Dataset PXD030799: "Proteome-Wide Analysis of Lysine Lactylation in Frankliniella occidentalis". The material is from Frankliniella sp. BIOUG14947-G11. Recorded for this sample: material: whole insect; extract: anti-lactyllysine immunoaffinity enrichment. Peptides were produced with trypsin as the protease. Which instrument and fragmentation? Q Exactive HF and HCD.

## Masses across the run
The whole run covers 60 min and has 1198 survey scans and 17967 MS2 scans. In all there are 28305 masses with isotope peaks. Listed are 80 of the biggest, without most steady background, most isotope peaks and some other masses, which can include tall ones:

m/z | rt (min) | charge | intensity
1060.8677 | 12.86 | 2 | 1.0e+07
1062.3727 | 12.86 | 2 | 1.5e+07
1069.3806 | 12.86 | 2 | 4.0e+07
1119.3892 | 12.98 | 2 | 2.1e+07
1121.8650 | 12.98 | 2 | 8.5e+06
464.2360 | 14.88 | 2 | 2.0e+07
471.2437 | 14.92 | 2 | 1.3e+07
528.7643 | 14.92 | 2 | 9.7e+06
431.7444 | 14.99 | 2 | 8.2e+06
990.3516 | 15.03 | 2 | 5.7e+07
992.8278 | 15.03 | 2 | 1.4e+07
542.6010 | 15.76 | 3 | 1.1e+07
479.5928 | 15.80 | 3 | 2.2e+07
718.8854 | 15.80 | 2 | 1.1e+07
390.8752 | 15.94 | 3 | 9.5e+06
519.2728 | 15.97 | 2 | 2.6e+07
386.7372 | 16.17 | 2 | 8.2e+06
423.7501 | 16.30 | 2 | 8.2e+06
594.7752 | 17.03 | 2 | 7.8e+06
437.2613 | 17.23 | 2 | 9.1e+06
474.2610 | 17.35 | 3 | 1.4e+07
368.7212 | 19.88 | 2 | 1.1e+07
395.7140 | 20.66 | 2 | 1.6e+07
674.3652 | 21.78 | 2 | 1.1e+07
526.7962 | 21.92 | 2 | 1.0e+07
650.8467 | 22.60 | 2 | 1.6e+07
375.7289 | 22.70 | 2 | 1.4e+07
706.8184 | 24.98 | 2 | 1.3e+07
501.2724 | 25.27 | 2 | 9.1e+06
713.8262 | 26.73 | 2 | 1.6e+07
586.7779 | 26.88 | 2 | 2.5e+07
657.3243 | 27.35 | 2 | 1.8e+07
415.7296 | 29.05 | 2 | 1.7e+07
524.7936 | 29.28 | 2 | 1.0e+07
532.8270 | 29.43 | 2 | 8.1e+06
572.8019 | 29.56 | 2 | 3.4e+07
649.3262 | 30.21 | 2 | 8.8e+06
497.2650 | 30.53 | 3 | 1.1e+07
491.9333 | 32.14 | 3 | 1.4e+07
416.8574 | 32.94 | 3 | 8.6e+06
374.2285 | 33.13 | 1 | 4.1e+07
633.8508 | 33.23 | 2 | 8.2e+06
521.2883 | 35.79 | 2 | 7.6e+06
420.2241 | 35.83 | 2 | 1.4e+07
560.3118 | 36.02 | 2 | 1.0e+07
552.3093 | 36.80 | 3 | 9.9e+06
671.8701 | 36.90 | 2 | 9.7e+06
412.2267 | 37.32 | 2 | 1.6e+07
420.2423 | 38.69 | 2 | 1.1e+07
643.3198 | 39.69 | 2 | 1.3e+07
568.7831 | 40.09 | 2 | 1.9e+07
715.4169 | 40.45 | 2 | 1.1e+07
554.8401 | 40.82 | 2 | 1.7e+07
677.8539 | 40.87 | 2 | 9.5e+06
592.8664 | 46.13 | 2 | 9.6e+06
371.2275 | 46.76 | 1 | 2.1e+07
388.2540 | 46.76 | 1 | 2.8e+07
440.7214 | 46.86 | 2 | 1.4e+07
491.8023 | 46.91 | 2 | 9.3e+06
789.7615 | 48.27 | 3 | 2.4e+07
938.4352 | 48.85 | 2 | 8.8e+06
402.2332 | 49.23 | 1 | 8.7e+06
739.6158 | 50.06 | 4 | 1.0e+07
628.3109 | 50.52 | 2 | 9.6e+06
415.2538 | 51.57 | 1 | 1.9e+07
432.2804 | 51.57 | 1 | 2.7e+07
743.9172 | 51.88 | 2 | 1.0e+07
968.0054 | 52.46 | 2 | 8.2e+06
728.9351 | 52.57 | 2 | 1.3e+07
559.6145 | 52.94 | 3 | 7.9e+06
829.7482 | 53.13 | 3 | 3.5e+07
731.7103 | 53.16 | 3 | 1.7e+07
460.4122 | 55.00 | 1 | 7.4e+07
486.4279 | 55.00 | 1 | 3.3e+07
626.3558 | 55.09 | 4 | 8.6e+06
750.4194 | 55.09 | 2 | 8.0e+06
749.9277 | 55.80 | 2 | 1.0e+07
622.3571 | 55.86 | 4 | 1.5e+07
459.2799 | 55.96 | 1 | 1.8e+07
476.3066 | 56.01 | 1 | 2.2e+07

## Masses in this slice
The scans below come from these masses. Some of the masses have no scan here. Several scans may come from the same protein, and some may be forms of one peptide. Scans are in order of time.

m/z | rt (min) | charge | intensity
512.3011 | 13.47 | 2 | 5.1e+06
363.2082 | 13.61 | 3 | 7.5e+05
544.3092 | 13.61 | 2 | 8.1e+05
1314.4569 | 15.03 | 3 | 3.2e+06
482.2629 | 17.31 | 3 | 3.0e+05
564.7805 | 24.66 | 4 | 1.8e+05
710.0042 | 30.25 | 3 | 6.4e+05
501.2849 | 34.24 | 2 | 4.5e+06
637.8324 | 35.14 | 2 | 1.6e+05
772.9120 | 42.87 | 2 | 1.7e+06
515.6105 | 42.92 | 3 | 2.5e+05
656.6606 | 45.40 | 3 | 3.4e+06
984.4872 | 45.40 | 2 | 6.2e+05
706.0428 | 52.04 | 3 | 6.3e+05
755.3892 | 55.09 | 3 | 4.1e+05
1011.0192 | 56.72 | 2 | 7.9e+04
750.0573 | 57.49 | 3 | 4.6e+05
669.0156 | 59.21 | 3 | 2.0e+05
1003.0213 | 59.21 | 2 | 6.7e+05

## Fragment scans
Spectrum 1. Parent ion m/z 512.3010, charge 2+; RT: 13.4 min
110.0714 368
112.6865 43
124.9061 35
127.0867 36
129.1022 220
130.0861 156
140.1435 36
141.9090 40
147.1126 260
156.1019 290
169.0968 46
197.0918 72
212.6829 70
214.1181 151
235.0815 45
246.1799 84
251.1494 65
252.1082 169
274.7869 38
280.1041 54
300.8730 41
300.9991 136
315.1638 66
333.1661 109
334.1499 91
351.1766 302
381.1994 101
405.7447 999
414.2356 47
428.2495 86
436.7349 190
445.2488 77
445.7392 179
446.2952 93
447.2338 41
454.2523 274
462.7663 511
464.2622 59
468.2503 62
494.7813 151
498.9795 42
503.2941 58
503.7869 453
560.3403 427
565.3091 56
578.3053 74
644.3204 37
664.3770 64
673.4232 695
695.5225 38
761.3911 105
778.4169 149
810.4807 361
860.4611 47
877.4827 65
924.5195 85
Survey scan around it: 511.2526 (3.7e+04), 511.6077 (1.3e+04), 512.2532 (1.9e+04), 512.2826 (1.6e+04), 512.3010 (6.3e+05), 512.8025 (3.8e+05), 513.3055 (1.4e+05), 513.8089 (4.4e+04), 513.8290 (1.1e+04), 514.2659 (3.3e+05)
Assignment: VNHLNK(lac)VK (90%)
From: Myosin heavy chain, muscle isoform X3 (LOC113201709, A0A9C6X1S5, Frankliniella occidentalis)
Peak assignments:
110.0714,imm H
129.1022,y1-H2O
130.0861,y1-NH3
147.1126,y1
197.0918,b2-NH3
214.1181,b2
246.1799,y2
251.1494,int. HL
252.1082,int. NH
315.1638,int. NK(lac)
333.1661,b3-H2O
334.1499,b3-NH3
351.1766,b3
381.1994,b6-NH3(2+)
405.7447,y6(2+)
414.2356,int. NK(lac)V
428.2495,int. LNK(lac)
446.2952,y3
447.2338,b4-NH3
454.2523,y7-NH3(2+)
462.7663,y7(2+)
464.2622,b4
503.2941,parent-H2O(2+)
503.7869,parent-NH3(2+)
560.3403,y4
565.3091,int. HLNK(lac)
578.3053,b5
673.4232,y5
761.3911,b6-NH3
778.4169,b6
810.4807,y6
860.4611,b7-NH3
877.4827,b7
924.5195,y7

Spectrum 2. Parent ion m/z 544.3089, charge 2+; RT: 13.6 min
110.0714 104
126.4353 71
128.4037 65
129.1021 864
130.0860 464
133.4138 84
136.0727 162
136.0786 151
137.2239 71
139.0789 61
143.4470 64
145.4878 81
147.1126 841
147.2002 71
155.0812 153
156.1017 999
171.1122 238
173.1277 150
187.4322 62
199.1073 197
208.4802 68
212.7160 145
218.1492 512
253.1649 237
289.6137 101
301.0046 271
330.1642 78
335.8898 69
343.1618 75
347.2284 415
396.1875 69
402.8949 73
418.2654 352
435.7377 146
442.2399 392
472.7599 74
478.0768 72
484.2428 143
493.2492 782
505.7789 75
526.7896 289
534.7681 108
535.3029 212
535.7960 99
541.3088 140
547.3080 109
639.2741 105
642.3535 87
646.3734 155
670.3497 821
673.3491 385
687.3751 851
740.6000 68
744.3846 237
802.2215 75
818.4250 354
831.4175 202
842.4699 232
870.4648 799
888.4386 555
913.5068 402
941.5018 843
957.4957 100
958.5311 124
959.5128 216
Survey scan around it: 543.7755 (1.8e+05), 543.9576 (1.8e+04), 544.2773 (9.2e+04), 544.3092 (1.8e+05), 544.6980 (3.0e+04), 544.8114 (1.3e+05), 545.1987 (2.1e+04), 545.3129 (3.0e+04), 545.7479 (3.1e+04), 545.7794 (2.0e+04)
Assignment: LRGDVEK(lac)AK (90%)
From: Myosin heavy chain, muscle isoform X3 (LOC113201709, A0A9C6X1S5, Frankliniella occidentalis)
Peak assignments:
129.1021,y1-H2O
130.0860,y1-NH3
147.1126,y1
218.1492,y2
253.1649,b2-NH3
330.1642,int. EK(lac)
418.2654,y3
435.7377,b7(2+)
442.2399,b4
535.3029,parent-H2O(2+)
535.7960,parent-NH3(2+)
541.3088,b5
547.3080,y4
642.3535,a6
646.3734,y5
670.3497,b6
818.4250,y7
842.4699,a7
870.4648,b7
913.5068,a8
941.5018,b8
957.4957,y8-NH3

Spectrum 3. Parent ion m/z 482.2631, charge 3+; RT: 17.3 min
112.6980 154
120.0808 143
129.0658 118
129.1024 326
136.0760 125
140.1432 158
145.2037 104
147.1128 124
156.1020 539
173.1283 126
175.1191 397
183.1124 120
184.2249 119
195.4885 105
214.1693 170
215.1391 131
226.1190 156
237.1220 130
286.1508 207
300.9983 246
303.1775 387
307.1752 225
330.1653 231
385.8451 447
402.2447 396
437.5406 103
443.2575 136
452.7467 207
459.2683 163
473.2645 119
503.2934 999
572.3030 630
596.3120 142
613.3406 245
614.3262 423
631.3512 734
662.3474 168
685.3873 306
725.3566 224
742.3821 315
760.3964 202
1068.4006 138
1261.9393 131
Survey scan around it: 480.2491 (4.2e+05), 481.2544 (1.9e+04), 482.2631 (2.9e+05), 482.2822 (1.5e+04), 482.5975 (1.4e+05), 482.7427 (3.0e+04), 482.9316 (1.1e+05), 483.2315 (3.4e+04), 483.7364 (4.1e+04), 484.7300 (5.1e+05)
Assignment: NKK(lac)ELEQTVQR (75%); or anything else (25%)
From: Myosin heavy chain, muscle isoform X3 (LOC113201709, A0A9C6X1S5, Frankliniella occidentalis), if the peptide is right
Peak assignments:
175.1191,y1
226.1190,b2-NH3
286.1508,y2-NH3
303.1775,y2
307.1752,y5-H2O(2+)
330.1653,int. K(lac)E
402.2447,y3
443.2575,b3
503.2934,y4
572.3030,b4
613.3406,y5-H2O
614.3262,y5-NH3
631.3512,y5
685.3873,b5
742.3821,y6-H2O
760.3964,y6

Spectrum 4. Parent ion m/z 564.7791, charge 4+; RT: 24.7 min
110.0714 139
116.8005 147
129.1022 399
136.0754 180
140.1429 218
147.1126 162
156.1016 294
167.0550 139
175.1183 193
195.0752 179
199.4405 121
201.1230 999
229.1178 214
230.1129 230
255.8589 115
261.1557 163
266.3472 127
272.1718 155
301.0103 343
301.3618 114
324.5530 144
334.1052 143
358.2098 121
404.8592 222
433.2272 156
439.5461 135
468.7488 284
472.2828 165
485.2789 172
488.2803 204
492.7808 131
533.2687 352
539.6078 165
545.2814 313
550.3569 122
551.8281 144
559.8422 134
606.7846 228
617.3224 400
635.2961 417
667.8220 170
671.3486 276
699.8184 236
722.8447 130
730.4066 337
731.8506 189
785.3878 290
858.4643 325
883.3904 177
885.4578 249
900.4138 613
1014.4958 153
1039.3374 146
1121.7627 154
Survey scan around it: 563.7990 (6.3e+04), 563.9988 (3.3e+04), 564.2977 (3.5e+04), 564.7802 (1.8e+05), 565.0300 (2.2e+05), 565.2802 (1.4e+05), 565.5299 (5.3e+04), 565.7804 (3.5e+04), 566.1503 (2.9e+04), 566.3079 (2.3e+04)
Assignment: K(lac)KHNDAVAEM(ox)GEQIDQLNK (65%); or KK(lac)HNDAVAEM(ox)GEQIDQLNK (20%); or anything else (15%)
From: Myosin heavy chain, muscle isoform X3 (LOC113201709, A0A9C6X1S5, Frankliniella occidentalis)
Peak assignments (first sequence):
110.0714,imm H
129.1022,y1-H2O
147.1126,y1
261.1557,y2
334.1052,int. EM(ox)G
404.8592,b10(3+)
433.2272,b7(2+)
468.7488,b8(2+)
533.2687,b9(2+)
606.7846,b10(2+)
617.3224,y5
635.2961,b11(2+)
699.8184,b12(2+)
730.4066,y6
858.4643,y7

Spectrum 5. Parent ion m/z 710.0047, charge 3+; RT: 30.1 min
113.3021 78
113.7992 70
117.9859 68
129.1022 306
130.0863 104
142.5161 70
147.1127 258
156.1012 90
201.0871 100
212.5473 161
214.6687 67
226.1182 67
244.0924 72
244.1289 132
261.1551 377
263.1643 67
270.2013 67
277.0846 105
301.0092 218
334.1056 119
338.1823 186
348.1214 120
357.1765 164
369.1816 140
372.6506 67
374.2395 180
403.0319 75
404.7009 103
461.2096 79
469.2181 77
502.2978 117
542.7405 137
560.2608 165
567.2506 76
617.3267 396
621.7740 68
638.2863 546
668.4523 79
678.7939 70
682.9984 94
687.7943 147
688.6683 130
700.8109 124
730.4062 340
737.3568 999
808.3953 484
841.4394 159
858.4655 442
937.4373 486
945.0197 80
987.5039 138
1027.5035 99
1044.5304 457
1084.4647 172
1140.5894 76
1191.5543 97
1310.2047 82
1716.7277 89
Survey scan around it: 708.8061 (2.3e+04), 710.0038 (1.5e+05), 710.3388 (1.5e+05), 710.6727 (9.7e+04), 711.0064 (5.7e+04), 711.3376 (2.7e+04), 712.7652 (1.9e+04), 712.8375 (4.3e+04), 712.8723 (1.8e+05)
Assignment: K(lac)HNDAVAEM(ox)GEQIDQLNK (90%)
From: Myosin heavy chain, muscle isoform X3 (LOC113201709, A0A9C6X1S5, Frankliniella occidentalis)
Peak assignments:
129.1022,y1-H2O
130.0863,y1-NH3
147.1127,y1
201.0871,int. AE
244.0924,int. DQ
244.1289,y2-NH3
261.1551,y2
277.0846,int. EM(ox)
334.1056,int. EM(ox)G
338.1823,b2
348.1214,int. AEM(ox)
357.1765,int. QID
369.1816,b6(2+)
374.2395,y3
404.7009,b7(2+)
469.2181,b8(2+)
502.2978,y4
542.7405,b9(2+)
567.2506,b4
617.3267,y5
638.2863,b5
688.6683,parent-CH4SO(3+)
730.4062,y6
737.3568,b6
808.3953,b7
841.4394,y7-NH3
858.4655,y7
937.4373,b8
987.5039,y8
1027.5035,y9-NH3
1044.5304,y9
1084.4647,b9
1191.5543,y10

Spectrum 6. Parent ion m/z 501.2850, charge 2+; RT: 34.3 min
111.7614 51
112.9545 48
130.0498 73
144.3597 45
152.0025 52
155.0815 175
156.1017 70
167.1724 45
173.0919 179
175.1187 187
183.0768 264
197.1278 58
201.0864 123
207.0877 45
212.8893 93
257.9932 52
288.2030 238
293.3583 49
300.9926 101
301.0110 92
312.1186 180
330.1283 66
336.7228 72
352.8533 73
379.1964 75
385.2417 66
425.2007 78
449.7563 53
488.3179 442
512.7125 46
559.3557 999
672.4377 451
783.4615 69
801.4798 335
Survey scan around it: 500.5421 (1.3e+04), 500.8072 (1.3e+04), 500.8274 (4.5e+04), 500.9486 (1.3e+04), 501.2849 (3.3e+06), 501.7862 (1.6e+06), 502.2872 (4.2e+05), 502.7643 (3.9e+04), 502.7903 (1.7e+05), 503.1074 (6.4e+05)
Assignment: EAELATVIR (70%); or EAELAK(lac)LR (20%)
From: Ribosome-binding protein 1 isoform X1 (LOC113213819, A0A6J1T5C0, Frankliniella occidentalis), if the peptide is right
Peak assignments (first sequence):
173.0919,a2
175.1187,y1
183.0768,b2-H2O
201.0864,b2
288.2030,y2
312.1186,b3-H2O
330.1283,b3
336.7228,y6(2+)
385.2417,int. LATV
425.2007,b4-H2O
488.3179,y4
559.3557,y5
672.4377,y6
801.4798,y7

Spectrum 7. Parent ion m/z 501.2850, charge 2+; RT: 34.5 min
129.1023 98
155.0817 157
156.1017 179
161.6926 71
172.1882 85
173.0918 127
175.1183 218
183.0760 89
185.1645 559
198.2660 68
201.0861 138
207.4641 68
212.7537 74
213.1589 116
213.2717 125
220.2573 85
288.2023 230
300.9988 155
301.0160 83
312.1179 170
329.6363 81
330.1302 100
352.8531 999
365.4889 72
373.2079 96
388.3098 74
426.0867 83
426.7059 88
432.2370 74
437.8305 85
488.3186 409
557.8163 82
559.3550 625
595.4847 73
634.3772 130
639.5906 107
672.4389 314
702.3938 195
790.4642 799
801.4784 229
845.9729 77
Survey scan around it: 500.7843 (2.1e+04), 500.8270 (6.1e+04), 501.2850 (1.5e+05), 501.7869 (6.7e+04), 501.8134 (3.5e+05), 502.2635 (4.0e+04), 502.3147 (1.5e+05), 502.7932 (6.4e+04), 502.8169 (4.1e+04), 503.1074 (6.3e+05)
Assignment: EAELATVIR (65%); or EAELAK(lac)LR (25%)
From: Ribosome-binding protein 1 isoform X1 (LOC113213819, A0A6J1T5C0, Frankliniella occidentalis), if the peptide is right
Peak assignments (first sequence):
173.0918,a2
175.1183,y1
183.0760,b2-H2O
201.0861,b2
288.2023,y2
312.1179,b3-H2O
330.1302,b3
488.3186,y4
559.3550,y5
672.4389,y6
801.4784,y7

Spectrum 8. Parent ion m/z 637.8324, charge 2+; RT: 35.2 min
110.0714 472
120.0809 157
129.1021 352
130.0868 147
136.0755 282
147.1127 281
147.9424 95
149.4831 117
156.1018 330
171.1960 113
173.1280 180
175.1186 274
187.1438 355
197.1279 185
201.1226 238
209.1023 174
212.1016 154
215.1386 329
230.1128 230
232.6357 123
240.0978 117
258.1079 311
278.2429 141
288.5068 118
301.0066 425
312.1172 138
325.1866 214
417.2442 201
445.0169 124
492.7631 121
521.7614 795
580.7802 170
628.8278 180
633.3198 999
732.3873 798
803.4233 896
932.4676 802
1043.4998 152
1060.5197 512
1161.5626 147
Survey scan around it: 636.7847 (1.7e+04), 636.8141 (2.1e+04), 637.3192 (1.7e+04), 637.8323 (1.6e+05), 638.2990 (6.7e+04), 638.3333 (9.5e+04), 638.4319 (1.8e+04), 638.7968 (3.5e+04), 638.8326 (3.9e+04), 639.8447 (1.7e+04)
Assignment: LTQEAVTDLER (99%)
From: Myosin heavy chain, muscle isoform X3 (LOC113201709, A0A9C6X1S5, Frankliniella occidentalis)
Peak assignments:
173.1280,int. VT-CO
175.1186,y1
187.1438,a2
197.1279,b2-H2O
201.1226,int. VT
212.1016,int. TQ-H2O
215.1386,b2
230.1128,int. TQ
240.0978,int. QE-H2O
258.1079,int. QE
325.1866,b3-H2O
417.2442,y3
521.7614,y9-H2O(2+)
628.8278,parent-H2O(2+)
633.3198,y5
732.3873,y6
803.4233,y7
932.4676,y8
1043.4998,y9-NH3
1060.5197,y9
1161.5626,y10

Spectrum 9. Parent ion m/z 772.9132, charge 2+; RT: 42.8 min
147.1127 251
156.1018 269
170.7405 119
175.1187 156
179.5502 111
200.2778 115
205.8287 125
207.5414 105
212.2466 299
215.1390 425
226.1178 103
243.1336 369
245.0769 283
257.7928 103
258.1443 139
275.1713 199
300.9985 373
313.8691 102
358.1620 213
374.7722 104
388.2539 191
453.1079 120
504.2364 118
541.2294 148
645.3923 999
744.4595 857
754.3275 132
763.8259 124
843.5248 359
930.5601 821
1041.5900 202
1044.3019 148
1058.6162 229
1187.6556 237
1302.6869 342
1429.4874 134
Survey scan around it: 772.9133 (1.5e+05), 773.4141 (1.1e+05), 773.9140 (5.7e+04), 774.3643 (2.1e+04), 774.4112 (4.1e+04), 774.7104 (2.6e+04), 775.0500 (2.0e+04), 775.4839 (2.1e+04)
Assignment: LEDEQSVVGK(lac)LQK (90%)
From: Myosin heavy chain, muscle isoform X3 (LOC113201709, A0A9C6X1S5, Frankliniella occidentalis)
Peak assignments:
147.1127,y1
215.1390,a2
243.1336,b2
245.0769,int. ED
258.1443,y2-NH3
275.1713,y2
358.1620,b3
388.2539,y3
645.3923,y5
744.4595,y6
843.5248,y7
930.5601,y8
1041.5900,y9-NH3
1058.6162,y9
1187.6556,y10
1302.6869,y11

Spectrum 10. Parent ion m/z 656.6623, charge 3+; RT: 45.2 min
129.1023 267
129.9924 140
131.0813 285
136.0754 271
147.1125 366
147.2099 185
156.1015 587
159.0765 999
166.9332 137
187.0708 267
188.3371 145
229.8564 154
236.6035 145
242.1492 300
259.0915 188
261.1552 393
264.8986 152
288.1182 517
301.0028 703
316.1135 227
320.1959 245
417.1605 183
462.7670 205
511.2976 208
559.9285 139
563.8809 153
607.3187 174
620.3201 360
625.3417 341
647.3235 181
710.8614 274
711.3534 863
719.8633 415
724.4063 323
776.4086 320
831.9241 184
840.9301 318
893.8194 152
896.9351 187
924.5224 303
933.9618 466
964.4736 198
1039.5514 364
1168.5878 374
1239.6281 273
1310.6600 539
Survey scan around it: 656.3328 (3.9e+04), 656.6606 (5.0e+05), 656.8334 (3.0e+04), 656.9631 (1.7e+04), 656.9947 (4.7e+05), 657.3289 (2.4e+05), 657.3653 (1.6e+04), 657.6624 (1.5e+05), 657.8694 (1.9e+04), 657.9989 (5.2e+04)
Assignment: TGEELQAAEDK(lac)VNHLNK (90%)
From: Myosin heavy chain, muscle isoform X3 (LOC113201709, A0A9C6X1S5, Frankliniella occidentalis)
Peak assignments:
129.1023,y1-H2O
131.0813,y2(2+)
147.1125,y1
159.0765,b2
187.0708,int. GE
242.1492,int. LQ
259.0915,int. EE
261.1552,y2
288.1182,b3
316.1135,int. GEE
417.1605,b4
462.7670,y7(2+)
511.2976,y4
620.3201,y10(2+)
625.3417,y5
647.3235,y11-NH3(2+)
710.8614,y12-H2O(2+)
711.3534,y12-NH3(2+)
719.8633,y12(2+)
724.4063,y6
776.4086,y13(2+)
831.9241,y14-H2O(2+)
840.9301,y14(2+)
896.9351,y15-NH3(2+)
924.5224,y7
933.9618,y16(2+)
1039.5514,y8
1168.5878,y9
1239.6281,y10
1310.6600,y11

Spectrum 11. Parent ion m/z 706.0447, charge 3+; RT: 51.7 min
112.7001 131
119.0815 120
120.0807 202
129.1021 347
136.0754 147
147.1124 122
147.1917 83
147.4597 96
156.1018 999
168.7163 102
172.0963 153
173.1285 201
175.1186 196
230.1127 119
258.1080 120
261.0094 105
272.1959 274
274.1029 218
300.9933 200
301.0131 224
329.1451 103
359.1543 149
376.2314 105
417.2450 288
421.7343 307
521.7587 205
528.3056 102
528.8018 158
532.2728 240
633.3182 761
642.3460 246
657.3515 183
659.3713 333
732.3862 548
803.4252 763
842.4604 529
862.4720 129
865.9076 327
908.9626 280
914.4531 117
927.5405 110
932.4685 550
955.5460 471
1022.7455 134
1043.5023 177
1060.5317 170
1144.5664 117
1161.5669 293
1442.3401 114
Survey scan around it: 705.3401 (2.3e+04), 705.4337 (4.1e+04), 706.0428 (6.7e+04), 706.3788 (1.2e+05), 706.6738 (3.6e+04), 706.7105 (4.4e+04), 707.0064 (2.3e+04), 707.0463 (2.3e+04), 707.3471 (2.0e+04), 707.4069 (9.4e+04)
Compared with scan 8, the neutral mass is about 841.46 Da heavier. Shared peaks include that scan's y1, y3, y5, y6, y7, y8, y9 and y10.
Assignment: KVEGDLK(lac)LTQEAVTDLER (90%)
From: Myosin heavy chain, muscle isoform X3 (LOC113201709, A0A9C6X1S5, Frankliniella occidentalis)
Peak assignments:
175.1186,y1
230.1127,int. TQ
258.1080,int. QE
329.1451,int. QEA
359.1543,int. TQE
417.2450,y3
421.7343,b7(2+)
521.7587,y9-H2O(2+)
528.8018,b9(2+)
532.2728,y4
633.3182,y5
642.3460,b6
657.3515,b11(2+)
732.3862,y6
803.4252,y7
842.4604,b7
914.4531,y8-H2O
932.4685,y8
955.5460,b8
1043.5023,y9-NH3
1060.5317,y9
1161.5669,y10

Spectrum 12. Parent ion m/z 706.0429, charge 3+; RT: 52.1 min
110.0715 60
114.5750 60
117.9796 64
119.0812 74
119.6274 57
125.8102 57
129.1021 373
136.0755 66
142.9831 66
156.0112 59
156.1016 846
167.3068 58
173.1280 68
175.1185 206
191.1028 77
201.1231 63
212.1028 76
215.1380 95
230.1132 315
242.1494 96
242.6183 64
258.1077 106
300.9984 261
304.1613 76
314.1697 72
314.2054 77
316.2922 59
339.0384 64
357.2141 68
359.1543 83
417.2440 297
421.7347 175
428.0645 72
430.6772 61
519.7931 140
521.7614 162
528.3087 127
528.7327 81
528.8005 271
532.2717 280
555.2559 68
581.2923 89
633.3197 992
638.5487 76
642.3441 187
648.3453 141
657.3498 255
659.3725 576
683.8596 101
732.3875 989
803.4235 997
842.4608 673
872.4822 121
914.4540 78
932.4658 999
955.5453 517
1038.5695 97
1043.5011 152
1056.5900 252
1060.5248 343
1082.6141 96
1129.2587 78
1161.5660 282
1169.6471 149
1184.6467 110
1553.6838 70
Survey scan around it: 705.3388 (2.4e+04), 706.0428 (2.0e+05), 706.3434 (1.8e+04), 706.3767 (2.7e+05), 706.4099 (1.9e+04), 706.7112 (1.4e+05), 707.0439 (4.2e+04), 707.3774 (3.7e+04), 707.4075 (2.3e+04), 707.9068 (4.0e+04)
The same precursor as scan 11 and at about the same time. Shared peaks include scan 11's y3, y4, y5, y6, y7, y8, y9 and y10.
Assignment: KVEGDLK(lac)LTQEAVTDLER (90%)
From: Myosin heavy chain, muscle isoform X3 (LOC113201709, A0A9C6X1S5, Frankliniella occidentalis)
Peak assignments:
173.1280,int. VT-CO
175.1185,y1
201.1231,int. VT
212.1028,int. TQ-H2O
215.1380,int. LT
230.1132,int. TQ
258.1077,int. QE
304.1613,y2
314.2054,int. LK(lac)
357.2141,b3
359.1543,int. TQE
417.2440,y3
421.7347,b7(2+)
519.7931,b9-H2O(2+)
521.7614,y9-H2O(2+)
528.8005,b9(2+)
532.2717,y4
581.2923,y10(2+)
633.3197,y5
642.3441,b6
648.3453,b11-H2O(2+)
657.3498,b11(2+)
683.8596,b12-H2O(2+)
732.3875,y6
803.4235,y7
842.4608,b7
914.4540,y8-H2O
932.4658,y8
955.5453,b8
1043.5011,y9-NH3
1056.5900,b9
1060.5248,y9
1161.5660,y10
1184.6467,b10

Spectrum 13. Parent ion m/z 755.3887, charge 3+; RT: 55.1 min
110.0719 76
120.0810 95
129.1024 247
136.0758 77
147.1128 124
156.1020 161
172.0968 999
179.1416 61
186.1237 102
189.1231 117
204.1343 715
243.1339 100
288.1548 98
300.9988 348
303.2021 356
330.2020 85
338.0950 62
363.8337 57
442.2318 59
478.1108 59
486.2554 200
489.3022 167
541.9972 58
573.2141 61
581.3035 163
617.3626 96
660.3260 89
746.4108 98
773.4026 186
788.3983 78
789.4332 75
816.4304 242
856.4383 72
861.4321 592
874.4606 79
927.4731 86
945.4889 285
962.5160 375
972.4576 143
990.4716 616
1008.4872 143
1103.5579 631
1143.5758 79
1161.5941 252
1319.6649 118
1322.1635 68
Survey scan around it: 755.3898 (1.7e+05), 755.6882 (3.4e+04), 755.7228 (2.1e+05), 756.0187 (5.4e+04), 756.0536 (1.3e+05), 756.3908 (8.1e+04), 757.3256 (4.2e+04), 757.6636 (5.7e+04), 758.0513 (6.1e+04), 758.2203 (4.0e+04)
Assignment: DKEISSLTAK(hib)LEDEQSVVGK with an M+2 precursor (90%)
From: Myosin heavy chain, muscle isoform X3 (LOC113201709, A0A9C6X1S5, Frankliniella occidentalis)
Peak assignments:
129.1024,y1-H2O
147.1128,y1
186.1237,y2-H2O
204.1343,y2
243.1339,int. EI
288.1548,int. ISS
303.2021,y3
486.2554,b4
489.3022,y5
617.3626,y6
660.3260,b6
746.4108,y7
773.4026,b7
856.4383,b8-H2O
861.4321,y8
874.4606,b8
927.4731,b9-H2O
945.4889,b9
972.4576,y9-H2O
990.4716,y9
1103.5579,y10

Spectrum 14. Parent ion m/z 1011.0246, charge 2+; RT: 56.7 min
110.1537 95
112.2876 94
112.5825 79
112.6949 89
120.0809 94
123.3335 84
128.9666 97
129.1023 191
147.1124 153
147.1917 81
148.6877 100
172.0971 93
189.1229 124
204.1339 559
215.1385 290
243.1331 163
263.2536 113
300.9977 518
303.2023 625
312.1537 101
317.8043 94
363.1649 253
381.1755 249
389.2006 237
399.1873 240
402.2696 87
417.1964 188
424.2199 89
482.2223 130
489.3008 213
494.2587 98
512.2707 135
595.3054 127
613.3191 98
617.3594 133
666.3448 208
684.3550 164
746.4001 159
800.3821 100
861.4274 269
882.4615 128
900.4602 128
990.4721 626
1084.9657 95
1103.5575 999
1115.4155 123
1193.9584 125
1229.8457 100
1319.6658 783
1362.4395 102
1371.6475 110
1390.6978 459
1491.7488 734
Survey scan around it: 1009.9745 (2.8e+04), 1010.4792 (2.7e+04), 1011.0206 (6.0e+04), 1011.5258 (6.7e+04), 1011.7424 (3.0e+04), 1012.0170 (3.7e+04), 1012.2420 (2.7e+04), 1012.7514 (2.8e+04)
Assignment: EISSLTAK(hib)LEDEQSVVGK with an M+2 precursor (90%)
From: Myosin heavy chain, muscle isoform X3 (LOC113201709, A0A9C6X1S5, Frankliniella occidentalis)
Peak assignments:
129.1023,y1-H2O
147.1124,y1
204.1339,y2
215.1385,a2
243.1331,b2
303.2023,y3
312.1537,b3-H2O
389.2006,a4
399.1873,b4-H2O
402.2696,y4
417.1964,b4
489.3008,y5
512.2707,b5-H2O
613.3191,b6-H2O
617.3594,y6
684.3550,b7-H2O
746.4001,y7
800.3821,b14-H2O(2+)
861.4274,y8
990.4721,y9
1103.5575,y10

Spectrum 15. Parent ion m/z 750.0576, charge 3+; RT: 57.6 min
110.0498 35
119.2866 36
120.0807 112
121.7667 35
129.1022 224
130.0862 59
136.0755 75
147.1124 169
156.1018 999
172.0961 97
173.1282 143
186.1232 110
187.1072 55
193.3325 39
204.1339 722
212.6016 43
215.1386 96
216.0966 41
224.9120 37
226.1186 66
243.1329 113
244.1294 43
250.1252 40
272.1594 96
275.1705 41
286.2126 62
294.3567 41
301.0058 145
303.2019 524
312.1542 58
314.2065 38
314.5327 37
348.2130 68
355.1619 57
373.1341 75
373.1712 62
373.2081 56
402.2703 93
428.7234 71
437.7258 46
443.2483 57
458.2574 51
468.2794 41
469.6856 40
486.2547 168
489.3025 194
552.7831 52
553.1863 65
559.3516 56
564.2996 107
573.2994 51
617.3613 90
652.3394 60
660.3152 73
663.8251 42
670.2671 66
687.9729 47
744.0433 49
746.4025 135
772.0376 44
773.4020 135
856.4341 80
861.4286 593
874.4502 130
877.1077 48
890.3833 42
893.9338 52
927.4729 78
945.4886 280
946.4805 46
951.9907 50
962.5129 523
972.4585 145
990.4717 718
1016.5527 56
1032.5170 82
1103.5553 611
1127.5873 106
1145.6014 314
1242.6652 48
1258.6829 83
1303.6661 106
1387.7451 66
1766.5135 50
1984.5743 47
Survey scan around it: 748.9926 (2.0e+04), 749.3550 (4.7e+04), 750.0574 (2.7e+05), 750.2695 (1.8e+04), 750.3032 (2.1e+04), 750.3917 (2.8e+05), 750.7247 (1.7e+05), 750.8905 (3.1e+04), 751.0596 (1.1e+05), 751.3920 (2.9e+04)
Assignment: DKEISSLTAK(lac)LEDEQSVVGK (90%)
From: Myosin heavy chain, muscle isoform X3 (LOC113201709, A0A9C6X1S5, Frankliniella occidentalis)
Peak assignments:
129.1022,y1-H2O
130.0862,y1-NH3
147.1124,y1
186.1232,y2-H2O
187.1072,y2-NH3
204.1339,y2
215.1386,int. LT
216.0966,int. QS
226.1186,b2-H2O
243.1329,int. EI
244.1294,b2
272.1594,int. AK(lac)
286.2126,int. K(lac)L-CO
303.2019,y3
314.2065,int. K(lac)L
355.1619,b3-H2O
373.1341,int. DEQ
373.1712,b3
373.2081,int. TAK(lac)
402.2703,y4
428.7234,b8-H2O(2+)
437.7258,b8(2+)
443.2483,int. K(lac)LE
458.2574,a4
486.2547,b4
489.3025,y5
564.2996,b10-H2O(2+)
573.2994,b10(2+)
617.3613,y6
652.3394,y11(2+)
660.3152,b6
746.4025,y7
773.4020,b7
856.4341,b8-H2O
861.4286,y8
874.4502,b8
927.4729,b9-H2O
945.4886,b9
972.4585,y9-H2O
990.4717,y9
1103.5553,y10
1127.5873,b10-H2O
1145.6014,b10
1258.6829,b11
1303.6661,y11

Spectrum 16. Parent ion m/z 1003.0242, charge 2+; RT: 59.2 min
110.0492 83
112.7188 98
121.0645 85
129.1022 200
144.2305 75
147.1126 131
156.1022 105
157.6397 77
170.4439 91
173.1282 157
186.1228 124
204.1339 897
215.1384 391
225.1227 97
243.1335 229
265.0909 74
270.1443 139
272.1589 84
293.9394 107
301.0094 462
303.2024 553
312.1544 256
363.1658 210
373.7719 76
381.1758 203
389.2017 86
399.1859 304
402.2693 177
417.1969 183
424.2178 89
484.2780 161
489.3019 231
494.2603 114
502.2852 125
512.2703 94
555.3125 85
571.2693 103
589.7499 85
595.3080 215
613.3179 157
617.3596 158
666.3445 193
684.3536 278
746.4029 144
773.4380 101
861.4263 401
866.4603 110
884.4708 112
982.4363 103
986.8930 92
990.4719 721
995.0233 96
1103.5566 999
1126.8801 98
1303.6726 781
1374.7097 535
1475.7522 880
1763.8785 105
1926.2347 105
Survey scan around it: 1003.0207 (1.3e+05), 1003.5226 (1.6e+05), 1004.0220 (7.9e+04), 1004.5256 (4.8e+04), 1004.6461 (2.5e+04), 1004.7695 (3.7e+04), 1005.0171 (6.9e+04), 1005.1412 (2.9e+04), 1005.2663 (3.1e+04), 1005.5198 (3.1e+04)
Compared with scan 15, the neutral mass is about 243.12 Da lighter. The peaks in common include scan 15's y4, y5, y6, y7, y8, y9, y10 and y11. Moved by the same mass: scan 15's b4 to 243.1335 (b2 here), b6 to 417.1969 (b4 here).
Assignment: EISSLTAK(lac)LEDEQSVVGK (90%)
From: Myosin heavy chain, muscle isoform X3 (LOC113201709, A0A9C6X1S5, Frankliniella occidentalis)
Peak assignments:
129.1022,y1-H2O
147.1126,y1
186.1228,y2-H2O
204.1339,y2
215.1384,a2
225.1227,b2-H2O
243.1335,b2
272.1589,int. AK(lac)
303.2024,y3
312.1544,b3-H2O
389.2017,a4
399.1859,b4-H2O
402.2693,y4
417.1969,b4
489.3019,y5
512.2703,b5-H2O
613.3179,b6-H2O
617.3596,y6
684.3536,b7-H2O
746.4029,y7
861.4263,y8
884.4708,b8-H2O
990.4719,y9
1103.5566,y10
1303.6726,y11
1374.7097,y12
1475.7522,y13

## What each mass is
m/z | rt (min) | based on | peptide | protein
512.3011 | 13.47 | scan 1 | VNHLNK(lac)VK | Myosin heavy chain, muscle isoform X3 (A0A9C6X1S5)
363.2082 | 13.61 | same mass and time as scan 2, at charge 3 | LRGDVEK(lac)AK | Myosin heavy chain, muscle isoform X3 (A0A9C6X1S5)
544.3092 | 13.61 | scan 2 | LRGDVEK(lac)AK | Myosin heavy chain, muscle isoform X3 (A0A9C6X1S5)
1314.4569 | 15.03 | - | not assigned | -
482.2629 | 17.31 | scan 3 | NKK(lac)ELEQTVQR (uncertain) | Myosin heavy chain, muscle isoform X3 (A0A9C6X1S5), if the peptide is right
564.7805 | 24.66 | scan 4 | K(lac)KHNDAVAEM(ox)GEQIDQLNK (site uncertain) | Myosin heavy chain, muscle isoform X3 (A0A9C6X1S5)
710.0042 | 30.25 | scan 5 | K(lac)HNDAVAEM(ox)GEQIDQLNK | Myosin heavy chain, muscle isoform X3 (A0A9C6X1S5)
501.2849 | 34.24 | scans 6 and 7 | EAELATVIR (uncertain) | Ribosome-binding protein 1 isoform X1 (A0A6J1T5C0), if the peptide is right
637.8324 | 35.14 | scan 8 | LTQEAVTDLER | Myosin heavy chain, muscle isoform X3 (A0A9C6X1S5)
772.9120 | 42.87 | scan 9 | LEDEQSVVGK(lac)LQK | Myosin heavy chain, muscle isoform X3 (A0A9C6X1S5)
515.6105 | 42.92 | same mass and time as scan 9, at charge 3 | LEDEQSVVGK(lac)LQK | Myosin heavy chain, muscle isoform X3 (A0A9C6X1S5)
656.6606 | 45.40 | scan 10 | TGEELQAAEDK(lac)VNHLNK | Myosin heavy chain, muscle isoform X3 (A0A9C6X1S5)
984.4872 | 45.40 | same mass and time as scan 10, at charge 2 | TGEELQAAEDK(lac)VNHLNK | Myosin heavy chain, muscle isoform X3 (A0A9C6X1S5)
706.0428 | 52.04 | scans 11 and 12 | KVEGDLK(lac)LTQEAVTDLER | Myosin heavy chain, muscle isoform X3 (A0A9C6X1S5)
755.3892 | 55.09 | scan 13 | DKEISSLTAK(hib)LEDEQSVVGK with an M+2 precursor | Myosin heavy chain, muscle isoform X3 (A0A9C6X1S5)
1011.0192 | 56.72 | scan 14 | EISSLTAK(hib)LEDEQSVVGK with an M+2 precursor | Myosin heavy chain, muscle isoform X3 (A0A9C6X1S5)
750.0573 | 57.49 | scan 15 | DKEISSLTAK(lac)LEDEQSVVGK | Myosin heavy chain, muscle isoform X3 (A0A9C6X1S5)
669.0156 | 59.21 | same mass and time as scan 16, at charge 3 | EISSLTAK(lac)LEDEQSVVGK | Myosin heavy chain, muscle isoform X3 (A0A9C6X1S5)
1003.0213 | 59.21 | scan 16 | EISSLTAK(lac)LEDEQSVVGK | Myosin heavy chain, muscle isoform X3 (A0A9C6X1S5)

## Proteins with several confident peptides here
- Scans 1, 2, 4, 5, 8, 9, 10, 11, 12, 13, 14, 15 and 16: 10 peptides of Myosin heavy chain, muscle isoform X3 (LOC113201709, A0A9C6X1S5, Frankliniella occidentalis). These scans cover residues 1012-1030, 1050-1058, 1060-1077, 1090-1112 and 1200-1218 of its 1968 residues. Scan 3 may belong here too.